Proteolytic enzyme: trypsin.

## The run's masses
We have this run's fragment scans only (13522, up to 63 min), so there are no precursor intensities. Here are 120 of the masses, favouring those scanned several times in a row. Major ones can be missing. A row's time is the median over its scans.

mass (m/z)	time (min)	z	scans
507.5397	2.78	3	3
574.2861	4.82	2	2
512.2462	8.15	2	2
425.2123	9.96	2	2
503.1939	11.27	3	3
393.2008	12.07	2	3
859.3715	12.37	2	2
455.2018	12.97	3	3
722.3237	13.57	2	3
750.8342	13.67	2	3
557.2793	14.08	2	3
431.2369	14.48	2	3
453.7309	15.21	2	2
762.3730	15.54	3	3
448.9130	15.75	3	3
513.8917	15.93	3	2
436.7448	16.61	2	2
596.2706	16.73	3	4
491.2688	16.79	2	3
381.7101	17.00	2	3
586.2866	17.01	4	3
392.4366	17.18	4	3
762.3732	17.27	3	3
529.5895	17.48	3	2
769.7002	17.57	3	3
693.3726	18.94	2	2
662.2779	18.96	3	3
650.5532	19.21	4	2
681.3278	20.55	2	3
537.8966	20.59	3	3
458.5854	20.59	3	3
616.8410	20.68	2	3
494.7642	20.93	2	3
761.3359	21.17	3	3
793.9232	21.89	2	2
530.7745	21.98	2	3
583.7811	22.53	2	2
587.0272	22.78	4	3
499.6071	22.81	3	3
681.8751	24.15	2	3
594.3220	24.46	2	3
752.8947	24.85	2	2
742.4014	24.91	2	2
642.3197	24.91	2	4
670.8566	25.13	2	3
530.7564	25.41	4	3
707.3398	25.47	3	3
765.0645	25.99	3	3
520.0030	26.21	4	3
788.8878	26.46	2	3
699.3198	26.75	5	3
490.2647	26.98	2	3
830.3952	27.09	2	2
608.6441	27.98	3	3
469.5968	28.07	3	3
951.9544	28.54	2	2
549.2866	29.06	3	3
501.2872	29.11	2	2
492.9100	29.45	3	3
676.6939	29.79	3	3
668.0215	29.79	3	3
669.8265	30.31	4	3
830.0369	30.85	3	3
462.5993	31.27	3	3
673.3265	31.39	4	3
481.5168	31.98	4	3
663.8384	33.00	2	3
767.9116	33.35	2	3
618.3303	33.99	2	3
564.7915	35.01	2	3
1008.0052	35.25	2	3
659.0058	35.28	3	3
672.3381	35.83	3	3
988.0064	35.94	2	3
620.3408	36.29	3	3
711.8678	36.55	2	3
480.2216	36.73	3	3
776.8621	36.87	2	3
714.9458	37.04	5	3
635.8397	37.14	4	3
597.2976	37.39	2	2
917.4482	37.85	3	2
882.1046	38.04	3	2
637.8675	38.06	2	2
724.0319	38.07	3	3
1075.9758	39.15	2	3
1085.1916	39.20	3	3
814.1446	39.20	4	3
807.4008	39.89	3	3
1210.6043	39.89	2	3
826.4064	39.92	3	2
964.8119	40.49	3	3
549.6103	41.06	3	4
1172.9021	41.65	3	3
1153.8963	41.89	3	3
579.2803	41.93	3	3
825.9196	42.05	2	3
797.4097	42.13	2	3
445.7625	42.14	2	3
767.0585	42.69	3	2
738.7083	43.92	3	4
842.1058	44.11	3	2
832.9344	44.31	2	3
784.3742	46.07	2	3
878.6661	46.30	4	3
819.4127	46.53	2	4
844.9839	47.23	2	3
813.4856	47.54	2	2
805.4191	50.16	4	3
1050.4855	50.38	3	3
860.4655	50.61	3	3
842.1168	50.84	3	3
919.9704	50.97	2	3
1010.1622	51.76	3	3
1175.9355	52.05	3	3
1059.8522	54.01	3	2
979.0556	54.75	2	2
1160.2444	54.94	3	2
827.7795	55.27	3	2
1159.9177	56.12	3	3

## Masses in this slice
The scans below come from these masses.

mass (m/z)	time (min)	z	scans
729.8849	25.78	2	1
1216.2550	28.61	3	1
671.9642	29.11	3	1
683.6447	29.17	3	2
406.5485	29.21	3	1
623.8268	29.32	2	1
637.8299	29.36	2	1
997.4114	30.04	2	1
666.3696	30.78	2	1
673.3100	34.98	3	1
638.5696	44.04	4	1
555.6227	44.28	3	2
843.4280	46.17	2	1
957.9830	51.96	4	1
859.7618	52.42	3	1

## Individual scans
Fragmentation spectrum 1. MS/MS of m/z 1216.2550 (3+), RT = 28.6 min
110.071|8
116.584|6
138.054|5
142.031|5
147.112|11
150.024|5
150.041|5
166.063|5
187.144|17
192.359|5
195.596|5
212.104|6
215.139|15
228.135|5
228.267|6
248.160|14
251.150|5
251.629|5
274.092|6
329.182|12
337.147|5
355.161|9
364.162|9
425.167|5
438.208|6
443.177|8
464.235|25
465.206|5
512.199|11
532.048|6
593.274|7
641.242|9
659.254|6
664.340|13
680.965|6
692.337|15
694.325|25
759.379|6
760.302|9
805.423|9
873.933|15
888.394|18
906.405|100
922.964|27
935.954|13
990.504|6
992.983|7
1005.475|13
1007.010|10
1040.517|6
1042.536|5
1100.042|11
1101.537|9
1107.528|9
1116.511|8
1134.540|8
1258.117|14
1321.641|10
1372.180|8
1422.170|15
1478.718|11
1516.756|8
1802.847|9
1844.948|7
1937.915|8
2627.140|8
Peaks accounted for: y1 +K = 147.112; y2 +T = 248.160; y4 +SE = 464.235; y5 +E = 593.274; y6 +T = 694.325; y8 +PD = 906.405; y9 +V = 1005.475; b2 +TL = 215.139; b3 +N = 329.182; b6 +PEH = 692.337; b7 +L = 805.423; b9 +GQ = 990.504; b17++ = 922.964; b19++ +PA = 1007.010; b20++ +A = 1042.536; b21++ +D = 1100.042; b25++ = 1321.641; y8-H2O = 888.394; y10-NH3 = 1116.511; a2 = 187.144; a6 = 664.340; NP internal = 212.104; LN internal = 228.135; HL internal = 251.150; PAAD internal = 355.161; PEH internal = 364.162; PDTE internal = 443.177; PDTESE internal = 659.254; imm(H) = 110.071
Hits:
#1 TLNPEHLGQGGVQREEVPAADLSDQVPDTESETK	90%

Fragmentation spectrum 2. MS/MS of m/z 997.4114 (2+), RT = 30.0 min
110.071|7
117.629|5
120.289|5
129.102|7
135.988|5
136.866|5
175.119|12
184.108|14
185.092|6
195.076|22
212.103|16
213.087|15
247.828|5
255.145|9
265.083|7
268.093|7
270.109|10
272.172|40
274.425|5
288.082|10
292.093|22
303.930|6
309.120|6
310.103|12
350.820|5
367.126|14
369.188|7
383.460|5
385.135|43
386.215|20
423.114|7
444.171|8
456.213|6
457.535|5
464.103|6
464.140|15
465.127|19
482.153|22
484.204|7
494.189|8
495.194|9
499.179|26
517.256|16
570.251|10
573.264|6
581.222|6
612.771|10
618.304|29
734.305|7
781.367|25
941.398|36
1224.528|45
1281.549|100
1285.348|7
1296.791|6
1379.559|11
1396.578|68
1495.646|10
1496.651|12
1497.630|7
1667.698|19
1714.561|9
Peaks accounted for: y1 +R = 175.119; y2 +P = 272.172; y3 +N = 386.215; y4 +M = 517.256; y5 +T = 618.304; y6 +Y = 781.367; y7 +C[+57.0215] = 941.398; y9 +PW = 1224.528; y9++ = 612.771; y10 +G = 1281.549; y11 +N[+0.9840] = 1396.578; y12 +V = 1495.646; y14 +GD = 1667.698; b2 +NP = 212.103; b5 +DGD = 499.179; y2-NH3 = 255.145; y3-NH3 = 369.188; y11-NH3 = 1379.559; b2-NH3 = 195.076; b3-H2O = 309.120; b3-NH3 = 310.103; b4-NH3 = 367.126; b5-NH3 = 482.153; b6-NH3 = 581.222; a2 = 184.108; PD-CO internal = 185.092; PD internal = 213.087; PDG internal = 270.109; DGD internal = 288.082; PDGD internal = 385.135; PWC[+57.0215] internal = 444.171; PDGDV internal = 484.204; y12 M+1 = 1496.651
Hits:
#1 NPDGDVN[+0.9840]GPWC[+57.0215]YTMNPR	99%

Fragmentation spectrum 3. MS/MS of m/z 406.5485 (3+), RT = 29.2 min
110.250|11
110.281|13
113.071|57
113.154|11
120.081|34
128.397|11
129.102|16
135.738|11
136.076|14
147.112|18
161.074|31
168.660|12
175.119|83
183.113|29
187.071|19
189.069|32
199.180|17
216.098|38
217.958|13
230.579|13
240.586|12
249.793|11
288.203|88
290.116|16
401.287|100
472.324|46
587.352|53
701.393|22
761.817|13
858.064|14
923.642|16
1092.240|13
Peaks accounted for: y1 +R = 175.119; y2 +L = 288.203; y3 +L = 401.287; y4 +A = 472.324; y5 +D = 587.352; y6 +N = 701.393; b2 +GM = 189.069; b3 +T = 290.116; a2 = 161.074; DA internal = 187.071; TN internal = 216.098
Hits:
#1 GMTNINDALLR	99%

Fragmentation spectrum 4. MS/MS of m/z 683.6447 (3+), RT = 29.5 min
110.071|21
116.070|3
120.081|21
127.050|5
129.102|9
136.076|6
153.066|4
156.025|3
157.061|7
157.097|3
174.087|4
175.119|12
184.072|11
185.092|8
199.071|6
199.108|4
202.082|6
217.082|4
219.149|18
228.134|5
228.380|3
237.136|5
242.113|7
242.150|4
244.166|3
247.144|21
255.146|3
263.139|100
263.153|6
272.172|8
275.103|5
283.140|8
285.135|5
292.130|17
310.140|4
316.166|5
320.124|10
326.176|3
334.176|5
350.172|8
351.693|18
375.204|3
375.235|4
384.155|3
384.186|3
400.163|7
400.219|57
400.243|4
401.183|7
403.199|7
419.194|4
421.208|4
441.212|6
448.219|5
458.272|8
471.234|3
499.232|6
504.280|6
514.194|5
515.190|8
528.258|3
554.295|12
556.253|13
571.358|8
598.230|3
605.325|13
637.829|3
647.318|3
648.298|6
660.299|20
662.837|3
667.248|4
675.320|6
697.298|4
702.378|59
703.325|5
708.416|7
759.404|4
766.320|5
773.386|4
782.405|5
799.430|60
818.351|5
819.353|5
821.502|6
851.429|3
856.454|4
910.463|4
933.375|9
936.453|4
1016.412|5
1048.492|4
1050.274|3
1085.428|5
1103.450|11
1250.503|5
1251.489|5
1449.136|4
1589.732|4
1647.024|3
Peaks accounted for: y1 +R = 175.119; y3 +TV = 375.235; y4 +E = 504.280; y5 +T = 605.325; y6 +P = 702.378; y6++ = 351.693; y7 +P = 799.430; y7++ = 400.219; b2 +[+57.0215]-DF = 320.124; b3 +V = 419.194; b4 +H = 556.253; b5 +F = 703.325; b6 +D = 818.351; b7 +D = 933.375; b10 +TSE = 1250.503; y7-NH3 = 782.405; y8-H2O = 910.463; b3-H2O = 401.183; b8-H2O = 1016.412; b9-H2O = 1103.450; a2 = 292.130; a4 = 528.258; DT-H2O internal = 199.071; PT internal = 199.108; DT internal = 217.082; FV-CO internal = 219.149; VH internal = 237.136; FV internal = 247.144; HF internal = 285.135; HFD internal = 400.163; VHFD internal = 499.232; HFDD internal = 515.190; imm(H) = 110.071; imm(F) = 120.081; b6 M+1 = 819.353
Hits:
#1 [+57.0215]-DFVHFDDTSEPPTETVR	40%
#2 D[+57.0215]FVHFDDTSEPPTETVR	30%
#3 none of these	30%
Localization is not certain.

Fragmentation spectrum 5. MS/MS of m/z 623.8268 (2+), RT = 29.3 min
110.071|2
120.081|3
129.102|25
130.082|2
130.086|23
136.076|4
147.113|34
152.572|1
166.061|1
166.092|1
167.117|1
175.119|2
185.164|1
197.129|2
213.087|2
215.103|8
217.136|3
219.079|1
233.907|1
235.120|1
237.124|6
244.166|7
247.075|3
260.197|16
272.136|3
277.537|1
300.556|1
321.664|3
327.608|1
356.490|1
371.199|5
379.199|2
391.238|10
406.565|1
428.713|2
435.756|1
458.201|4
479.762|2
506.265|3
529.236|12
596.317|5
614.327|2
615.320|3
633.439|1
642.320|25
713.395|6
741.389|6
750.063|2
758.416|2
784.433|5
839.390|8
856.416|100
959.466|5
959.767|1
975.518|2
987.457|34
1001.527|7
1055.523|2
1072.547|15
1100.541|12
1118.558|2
Peaks accounted for: y1 +K = 147.113; y2 +L = 260.197; y3 +M = 391.238; y4 +D = 506.265; y9 = 975.518; b2 +RD = 272.136; b4 +GE = 458.201; b5 +A = 529.236; b6 +L = 642.320; b6++ = 321.664; b7 +V = 741.389; b7++ = 371.199; b8 +D = 856.416; b8++ = 428.713; b9 +M = 987.457; b10 +L = 1100.541; y1-H2O = 129.102; y1-NH3 = 130.086; b8-NH3 = 839.390; a6 = 614.327; a7 = 713.395; a9 = 959.466; a10 = 1072.547; prec-NH3++ = 615.320; VD internal = 215.103; DM-CO internal = 219.079; DM internal = 247.075
Hits:
#1 RDGEALVDMLK	99%

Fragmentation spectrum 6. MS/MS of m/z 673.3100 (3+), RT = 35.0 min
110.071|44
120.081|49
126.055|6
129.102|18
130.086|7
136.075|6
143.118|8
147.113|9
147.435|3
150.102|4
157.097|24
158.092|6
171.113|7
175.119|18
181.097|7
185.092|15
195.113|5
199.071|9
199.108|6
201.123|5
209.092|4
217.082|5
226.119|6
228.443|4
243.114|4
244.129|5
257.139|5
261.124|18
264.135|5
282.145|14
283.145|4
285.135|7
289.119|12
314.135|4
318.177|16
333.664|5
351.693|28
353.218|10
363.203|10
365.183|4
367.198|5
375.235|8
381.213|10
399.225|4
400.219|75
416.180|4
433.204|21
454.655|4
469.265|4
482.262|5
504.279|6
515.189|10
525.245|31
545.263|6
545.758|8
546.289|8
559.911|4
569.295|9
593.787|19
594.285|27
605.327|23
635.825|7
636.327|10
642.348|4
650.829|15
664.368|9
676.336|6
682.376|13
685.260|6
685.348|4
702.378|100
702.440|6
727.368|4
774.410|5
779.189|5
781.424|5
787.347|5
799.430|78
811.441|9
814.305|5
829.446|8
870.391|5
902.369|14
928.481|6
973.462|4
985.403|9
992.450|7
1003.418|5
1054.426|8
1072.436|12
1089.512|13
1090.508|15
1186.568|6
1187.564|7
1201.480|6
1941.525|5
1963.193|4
Peaks accounted for: y1 +R = 175.119; y3 +TV = 375.235; y4 +E = 504.279; y5 +T = 605.327; y6 +P = 702.378; y6++ = 351.693; y7 +P = 799.430; y7++ = 400.219; y8 +E = 928.481; b2 +[+26.0157]-DF = 289.119; b4 +VH = 525.245; b6 +FD = 787.347; b7 +D = 902.369; b8 +T = 1003.418; y1-NH3 = 158.092; y4-NH3++ = 244.129; y6-NH3 = 685.348; y7-H2O = 781.424; b8-H2O = 985.403; b9-H2O = 1072.436; b10-H2O = 1201.480; a2 = 261.124; PT-CO internal = 171.113; PT-H2O internal = 181.097; PP internal = 195.113; DT-H2O internal = 199.071; PT internal = 199.108; TV internal = 201.123; DT internal = 217.082; HF-CO internal = 257.139; HF internal = 285.135; SEP internal = 314.135; HFDD internal = 515.189; imm(H) = 110.071; imm(F) = 120.081
Hits:
#1 [+26.0157]-DFVHFDDTSEPPTETVR	80%
#2 none of these	20%

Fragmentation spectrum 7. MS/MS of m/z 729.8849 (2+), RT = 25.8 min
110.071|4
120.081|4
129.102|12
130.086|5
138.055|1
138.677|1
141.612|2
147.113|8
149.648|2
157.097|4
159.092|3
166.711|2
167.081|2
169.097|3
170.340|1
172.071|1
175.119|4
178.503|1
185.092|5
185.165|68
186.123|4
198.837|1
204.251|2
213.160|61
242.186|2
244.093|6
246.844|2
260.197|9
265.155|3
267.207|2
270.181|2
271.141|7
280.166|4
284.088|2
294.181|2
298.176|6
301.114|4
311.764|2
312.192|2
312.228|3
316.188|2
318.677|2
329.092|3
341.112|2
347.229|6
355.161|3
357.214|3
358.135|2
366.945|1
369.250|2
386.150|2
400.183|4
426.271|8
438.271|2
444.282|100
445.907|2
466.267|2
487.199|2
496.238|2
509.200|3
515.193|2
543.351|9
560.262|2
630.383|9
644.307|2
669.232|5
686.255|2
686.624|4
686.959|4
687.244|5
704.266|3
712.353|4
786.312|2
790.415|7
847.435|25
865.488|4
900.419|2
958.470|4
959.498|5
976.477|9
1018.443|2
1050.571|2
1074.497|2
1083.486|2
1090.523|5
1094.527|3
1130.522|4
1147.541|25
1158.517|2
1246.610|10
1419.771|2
Peaks accounted for: y1 +K = 147.113; y2 +L = 260.197; y3 +S = 347.229; y4 +P = 444.282; y5 +V = 543.351; y6 +S = 630.383; y7 +C[+57.0215] = 790.415; y8 +G = 847.435; y9 +E = 976.477; y10 +N = 1090.523; y11 +G = 1147.541; y12 +V = 1246.610; b2 +VL = 213.160; b3 +V = 312.228; b4 +G = 369.250; y1-H2O = 129.102; y1-NH3 = 130.086; y2-H2O = 242.186; y4-H2O = 426.271; y9-H2O = 958.470; y11-NH3 = 1130.522; b5-NH3 = 466.267; b11-H2O = 1094.527; a2 = 185.165; VG internal = 157.097; PS-H2O internal = 167.081; GN internal = 172.071; PS internal = 185.092; NE internal = 244.093; LVG internal = 270.181; VGN internal = 271.141; PSL-H2O internal = 280.166; PSL internal = 298.176; GNE internal = 301.114; GNEG internal = 358.135; VGNE internal = 400.183
Hits:
#1 VLVGNEGC[+57.0215]SVPSLK	99%

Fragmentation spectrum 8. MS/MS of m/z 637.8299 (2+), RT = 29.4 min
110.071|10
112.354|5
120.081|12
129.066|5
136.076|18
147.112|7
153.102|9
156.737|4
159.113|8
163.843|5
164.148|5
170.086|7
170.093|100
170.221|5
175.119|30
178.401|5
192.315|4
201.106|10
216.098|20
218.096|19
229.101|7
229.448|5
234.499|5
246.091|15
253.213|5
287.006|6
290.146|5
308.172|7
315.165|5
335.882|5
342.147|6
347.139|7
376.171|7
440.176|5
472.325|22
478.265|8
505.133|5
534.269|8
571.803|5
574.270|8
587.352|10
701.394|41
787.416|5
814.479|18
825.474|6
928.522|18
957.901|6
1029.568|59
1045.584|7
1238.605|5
Compared with scan 3, the neutral mass is about 57.02 Da heavier. Shared peaks include scan 3's y1, y4, y5 and y6. Shifted by that mass: scan 3's b2 to 246.091, b3 to 347.139.
Peaks accounted for: y1 +R = 175.119; y4 +ALL = 472.325; y5 +D = 587.352; y6 +N = 701.394; y7 +I = 814.479; y8 +N = 928.522; y9 +T = 1029.568; b2 +[+57.0215]-GM = 246.091; b3 +T = 347.139; b5 +NI = 574.270; y10-H2O++ = 571.803; a2 = 218.096; TN internal = 216.098
Hits:
#1 [+57.0215]-GMTNINDALLR	60%
#2 GM[+57.0215]TNINDALLR	10%
#3 none of these	30%
Localization is not certain.

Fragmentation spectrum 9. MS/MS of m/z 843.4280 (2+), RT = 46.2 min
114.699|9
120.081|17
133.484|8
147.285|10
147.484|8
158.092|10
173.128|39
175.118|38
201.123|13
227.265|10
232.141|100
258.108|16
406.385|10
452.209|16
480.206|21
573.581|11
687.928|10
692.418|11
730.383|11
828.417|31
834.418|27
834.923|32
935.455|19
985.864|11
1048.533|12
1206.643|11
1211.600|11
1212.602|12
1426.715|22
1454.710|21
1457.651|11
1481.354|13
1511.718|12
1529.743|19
Peaks accounted for: y1 +R = 175.118; y2 +G = 232.141; y7 = 730.383; y11 = 1206.643; b2 +SL = 201.123; b4 +QE[+21.9819] = 480.206; b13 = 1454.710; b14 +G = 1511.718; y1-NH3 = 158.092; a2 = 173.128; a4 = 452.209; a13 = 1426.715; prec-H2O++ = 834.418; prec-NH3++ = 834.923; AEG internal = 258.108
Hits:
#1 SLQEYLSILANAEGR + a sodium ion in place of a proton (+21.982 Da) (site open)	30%
#2 none of these	70%

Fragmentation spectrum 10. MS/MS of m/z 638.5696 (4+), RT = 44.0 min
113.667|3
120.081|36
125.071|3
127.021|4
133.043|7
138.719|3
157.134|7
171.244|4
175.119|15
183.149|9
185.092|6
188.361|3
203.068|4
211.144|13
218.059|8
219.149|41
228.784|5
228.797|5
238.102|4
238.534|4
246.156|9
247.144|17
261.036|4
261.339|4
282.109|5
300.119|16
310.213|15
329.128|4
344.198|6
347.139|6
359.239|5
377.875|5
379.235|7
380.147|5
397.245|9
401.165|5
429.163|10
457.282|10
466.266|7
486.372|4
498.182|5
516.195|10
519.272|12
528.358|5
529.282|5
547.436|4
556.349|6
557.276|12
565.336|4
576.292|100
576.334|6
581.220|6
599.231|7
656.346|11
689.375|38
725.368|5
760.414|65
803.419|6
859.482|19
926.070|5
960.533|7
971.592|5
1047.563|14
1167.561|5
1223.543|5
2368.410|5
Peaks accounted for: y1 +R = 175.119; y2 +A = 246.156; y3 +L = 359.239; y4 +C[+57.0215] = 519.272; y5 +G = 576.292; y6 +L = 689.375; y7 +A = 760.414; y8 +V = 859.482; y9 +T = 960.533; y10 +S = 1047.563; b2 +VF = 247.144; b3 +P = 344.198; b4 +L = 457.282; b5 +V = 556.349; b7 +SC[+57.0215] = 803.419; a2 = 219.149; a5 = 528.358; PL-CO internal = 183.149; SP internal = 185.092; SD internal = 203.068; PL internal = 211.144; GC[+57.0215] internal = 218.059; PSD-H2O internal = 282.109; PSD internal = 300.119; PLV internal = 310.213; VSC[+57.0215]-H2O internal = 329.128; VSC[+57.0215] internal = 347.139; PLVS internal = 397.245; PSDE internal = 429.163; PSDES internal = 516.195; PLVSC[+57.0215] internal = 557.276; PLVSC[+57.0215]V internal = 656.346; imm(F) = 120.081; imm(C(cam)) = 133.043
Hits:
#1 VFPLVSC[+57.0215]VSSPSDESTVALGC[+57.0215]LAR	99%

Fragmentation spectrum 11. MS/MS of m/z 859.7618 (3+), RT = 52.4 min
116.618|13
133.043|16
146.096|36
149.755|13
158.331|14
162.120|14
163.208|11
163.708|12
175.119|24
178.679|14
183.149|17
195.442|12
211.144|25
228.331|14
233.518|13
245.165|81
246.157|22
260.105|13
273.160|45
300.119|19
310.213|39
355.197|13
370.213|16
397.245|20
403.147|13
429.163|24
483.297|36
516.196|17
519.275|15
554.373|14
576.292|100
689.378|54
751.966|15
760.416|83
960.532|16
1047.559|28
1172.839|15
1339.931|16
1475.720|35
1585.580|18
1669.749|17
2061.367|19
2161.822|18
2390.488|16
Against scan 10, the neutral mass is about 26.01 Da heavier. The peaks in common include scan 10's y1, y2, y4, y5, y6, y7, y9 and y10. Shifted by that mass: that scan's b2 to 273.160, b3 to 370.213, b4 to 483.297.
Peaks accounted for: y1 +R = 175.119; y2 +A = 246.157; y4 +C[+57.0215]L = 519.275; y5 +G = 576.292; y6 +L = 689.378; y7 +A = 760.416; y9 +TV = 960.532; y10 +S = 1047.559; y14 = 1475.720; b2 +[+26.0157]-VF = 273.160; b3 +P = 370.213; b4 +L = 483.297; a2 = 245.165; PL-CO internal = 183.149; PL internal = 211.144; C[+57.0215]V internal = 260.105; PSD internal = 300.119; PLV internal = 310.213; PLVS internal = 397.245; PSDE internal = 429.163; PSDES internal = 516.196; imm(C(cam)) = 133.043
Hits:
#1 [+26.0157]-VFPLVSC[+57.0215]VSSPSDESTVALGC[+57.0215]LAR	90%

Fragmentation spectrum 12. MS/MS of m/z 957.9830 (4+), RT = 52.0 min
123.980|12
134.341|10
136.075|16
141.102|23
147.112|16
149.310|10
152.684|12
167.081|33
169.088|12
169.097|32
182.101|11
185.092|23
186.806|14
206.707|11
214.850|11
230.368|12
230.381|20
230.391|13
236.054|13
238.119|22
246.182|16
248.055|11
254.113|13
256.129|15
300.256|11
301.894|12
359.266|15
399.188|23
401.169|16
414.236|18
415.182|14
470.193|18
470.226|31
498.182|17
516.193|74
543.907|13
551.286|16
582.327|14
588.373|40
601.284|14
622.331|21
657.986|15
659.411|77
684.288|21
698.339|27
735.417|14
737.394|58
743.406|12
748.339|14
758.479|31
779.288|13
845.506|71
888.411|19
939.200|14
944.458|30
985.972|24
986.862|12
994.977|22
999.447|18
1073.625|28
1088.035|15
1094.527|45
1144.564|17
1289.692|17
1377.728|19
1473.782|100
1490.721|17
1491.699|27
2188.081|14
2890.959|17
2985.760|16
Peaks accounted for: y1 +K = 147.112; y2 +V = 246.182; y3 +I = 359.266; y5 +TQ = 588.373; y6 +A = 659.411; y7 +V = 758.479; y8 +S = 845.506; y10 +DL = 1073.625; y12 +SE = 1289.692; y14 +PS = 1473.782; y14++ = 737.394; b2 +AP = 169.097; b3 +S = 256.129; b5 +VD = 470.226; b7 +VE = 698.339; b17++ = 944.458; b18++ +T = 994.977; b20++ +AQ = 1094.527; b3-H2O = 238.119; b6-H2O = 551.286; b10-H2O = 999.447; b18-H2O++ = 985.972; a2 = 141.102; PS-H2O internal = 167.081; PS internal = 185.092; PSVD internal = 399.188; PSSE internal = 401.169; LTAQ internal = 414.236; PSSED internal = 516.193; imm(Y) = 136.075
Hits:
#1 APSVDVEMTSYC[+57.0215]LLAHLTAQPAPSSEDLSVATQIVK	90%

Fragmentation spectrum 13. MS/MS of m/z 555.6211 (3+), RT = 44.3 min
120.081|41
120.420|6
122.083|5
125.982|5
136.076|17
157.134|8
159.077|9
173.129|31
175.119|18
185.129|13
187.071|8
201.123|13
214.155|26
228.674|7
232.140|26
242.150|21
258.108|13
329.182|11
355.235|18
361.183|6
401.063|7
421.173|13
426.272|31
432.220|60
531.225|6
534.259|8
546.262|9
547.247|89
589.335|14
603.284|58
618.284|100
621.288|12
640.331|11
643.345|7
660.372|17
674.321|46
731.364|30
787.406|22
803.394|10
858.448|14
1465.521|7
Peaks accounted for: y1 +R = 175.119; y2 +G = 232.140; y3 +E = 361.183; y4 +A = 432.220; y5 +N[+0.9840] = 547.247; y6 +A = 618.284; y7 +L = 731.364; b2 +SL = 201.123; b3 +Q = 329.182; b5 +EY = 621.288; b7-H2O = 803.394; a2 = 173.129; LA-CO internal = 157.134; AN[+0.9840]-CO internal = 159.077; LA internal = 185.129; AN[+0.9840] internal = 187.071; LQ-CO internal = 214.155; LQ internal = 242.150; QE internal = 258.108; QEY internal = 421.173; LQEY internal = 534.259; imm(Y) = 136.076
Hits:
#1 SLQEYLSILAN[+0.9840]AEGR	99%

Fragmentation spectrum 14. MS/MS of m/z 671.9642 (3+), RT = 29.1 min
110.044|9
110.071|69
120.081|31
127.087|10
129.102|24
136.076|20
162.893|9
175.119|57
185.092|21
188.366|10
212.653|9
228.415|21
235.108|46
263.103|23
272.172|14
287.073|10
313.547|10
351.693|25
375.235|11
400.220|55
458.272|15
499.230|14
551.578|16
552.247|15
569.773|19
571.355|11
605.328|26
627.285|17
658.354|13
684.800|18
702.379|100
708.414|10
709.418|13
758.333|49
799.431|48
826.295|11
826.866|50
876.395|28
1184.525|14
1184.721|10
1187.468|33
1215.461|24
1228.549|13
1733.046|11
Peaks accounted for: y1 +R = 175.119; y3 +TV = 375.235; y5 +TE = 605.328; y6 +P = 702.379; y6++ = 351.693; y7 +P = 799.431; y7++ = 400.220; y10++ +TSE[+21.9819] = 569.773; y11++ +D = 627.285; y12++ +D = 684.800; y13++ +F = 758.333; y14++ +H = 826.866; y14+++ = 551.578; y15++ +V = 876.395; b2 +DF = 263.103; b4 +VH = 499.230; b10 = 1215.461; a2 = 235.108; a10 = 1187.468; imm(H) = 110.071; imm(F) = 120.081
Hits:
#1 DFVHFDDTSEPPTETVR + a sodium ion in place of a proton (+21.982 Da) (site open)	90%

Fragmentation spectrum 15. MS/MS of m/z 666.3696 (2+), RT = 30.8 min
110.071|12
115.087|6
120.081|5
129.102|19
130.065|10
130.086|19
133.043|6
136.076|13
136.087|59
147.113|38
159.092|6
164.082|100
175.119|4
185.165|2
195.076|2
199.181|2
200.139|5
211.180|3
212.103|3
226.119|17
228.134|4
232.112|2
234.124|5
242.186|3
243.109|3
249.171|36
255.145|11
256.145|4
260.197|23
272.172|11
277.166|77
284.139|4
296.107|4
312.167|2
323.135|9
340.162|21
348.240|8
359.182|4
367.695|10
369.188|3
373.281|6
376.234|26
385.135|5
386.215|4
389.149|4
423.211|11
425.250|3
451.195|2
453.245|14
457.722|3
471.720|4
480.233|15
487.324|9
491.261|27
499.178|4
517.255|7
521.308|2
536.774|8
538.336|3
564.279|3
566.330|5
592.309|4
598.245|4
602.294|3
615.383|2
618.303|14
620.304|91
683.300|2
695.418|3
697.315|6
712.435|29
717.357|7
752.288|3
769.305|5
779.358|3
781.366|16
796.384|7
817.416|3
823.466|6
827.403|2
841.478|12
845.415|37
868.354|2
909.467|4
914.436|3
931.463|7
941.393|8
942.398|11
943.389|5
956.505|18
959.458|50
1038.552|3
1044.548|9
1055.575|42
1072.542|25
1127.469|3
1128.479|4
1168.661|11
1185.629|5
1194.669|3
Peaks accounted for: y1 +K = 147.113; y2 +I = 260.197; y3 +L = 373.281; y4 +N = 487.324; y5 +Q = 615.383; y6 +P = 712.435; y7 +E = 841.478; y8 +D = 956.505; y9 +V = 1055.575; y10 +L = 1168.661; b1 +[+26.0157]-H = 164.082; b2 +L = 277.166; b3 +V = 376.234; b4 +D = 491.261; b5 +E = 620.304; b6 +P = 717.357; b6++ = 359.182; b7 +Q = 845.415; b7++ = 423.211; b8 +N = 959.458; b8++ = 480.233; b9 +L = 1072.542; b9++ = 536.774; b10 +I = 1185.629; y1-H2O = 129.102; y1-NH3 = 130.086; y2-H2O = 242.186; y7-H2O = 823.466; y9-NH3 = 1038.552; b5-H2O = 602.294; b7-H2O = 827.403; b8-NH3++ = 471.720; a1 = 136.087; a2 = 249.171; a3 = 348.240; a5 = 592.309; a7 = 817.416; a8 = 931.463; a9 = 1044.548; NL-CO internal = 200.139; PQ internal = 226.119; NL internal = 228.134; QN internal = 243.109; PQN internal = 340.162; PQNL internal = 453.245; PQNLI internal = 566.330; imm(H) = 110.071
Hits:
#1 [+26.0157]-HLVDEPQNLIK	85%
#2 none of these	15%

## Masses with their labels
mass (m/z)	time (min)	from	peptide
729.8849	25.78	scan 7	VLVGNEGC[+57.0215]SVPSLK
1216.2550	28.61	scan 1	TLNPEHLGQGGVQREEVPAADLSDQVPDTESETK
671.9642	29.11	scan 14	DFVHFDDTSEPPTETVR + a sodium ion in place of a proton (+21.982 Da) (site open)
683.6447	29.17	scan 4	[+57.0215]-DFVHFDDTSEPPTETVR (only a guess)
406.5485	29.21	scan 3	GMTNINDALLR
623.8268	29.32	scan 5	RDGEALVDMLK
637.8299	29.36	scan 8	[+57.0215]-GMTNINDALLR (uncertain)
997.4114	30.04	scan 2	NPDGDVN[+0.9840]GPWC[+57.0215]YTMNPR
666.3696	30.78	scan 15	[+26.0157]-HLVDEPQNLIK
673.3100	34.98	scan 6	[+26.0157]-DFVHFDDTSEPPTETVR (uncertain)
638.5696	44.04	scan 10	VFPLVSC[+57.0215]VSSPSDESTVALGC[+57.0215]LAR
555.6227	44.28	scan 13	SLQEYLSILAN[+0.9840]AEGR
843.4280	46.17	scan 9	SLQEYLSILANAEGR, carrying a sodium ion in place of a proton (+21.982 Da) at an undetermined site (only a guess)
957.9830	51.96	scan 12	APSVDVEMTSYC[+57.0215]LLAHLTAQPAPSSEDLSVATQIVK
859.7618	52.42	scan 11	[+26.0157]-VFPLVSC[+57.0215]VSSPSDESTVALGC[+57.0215]LAR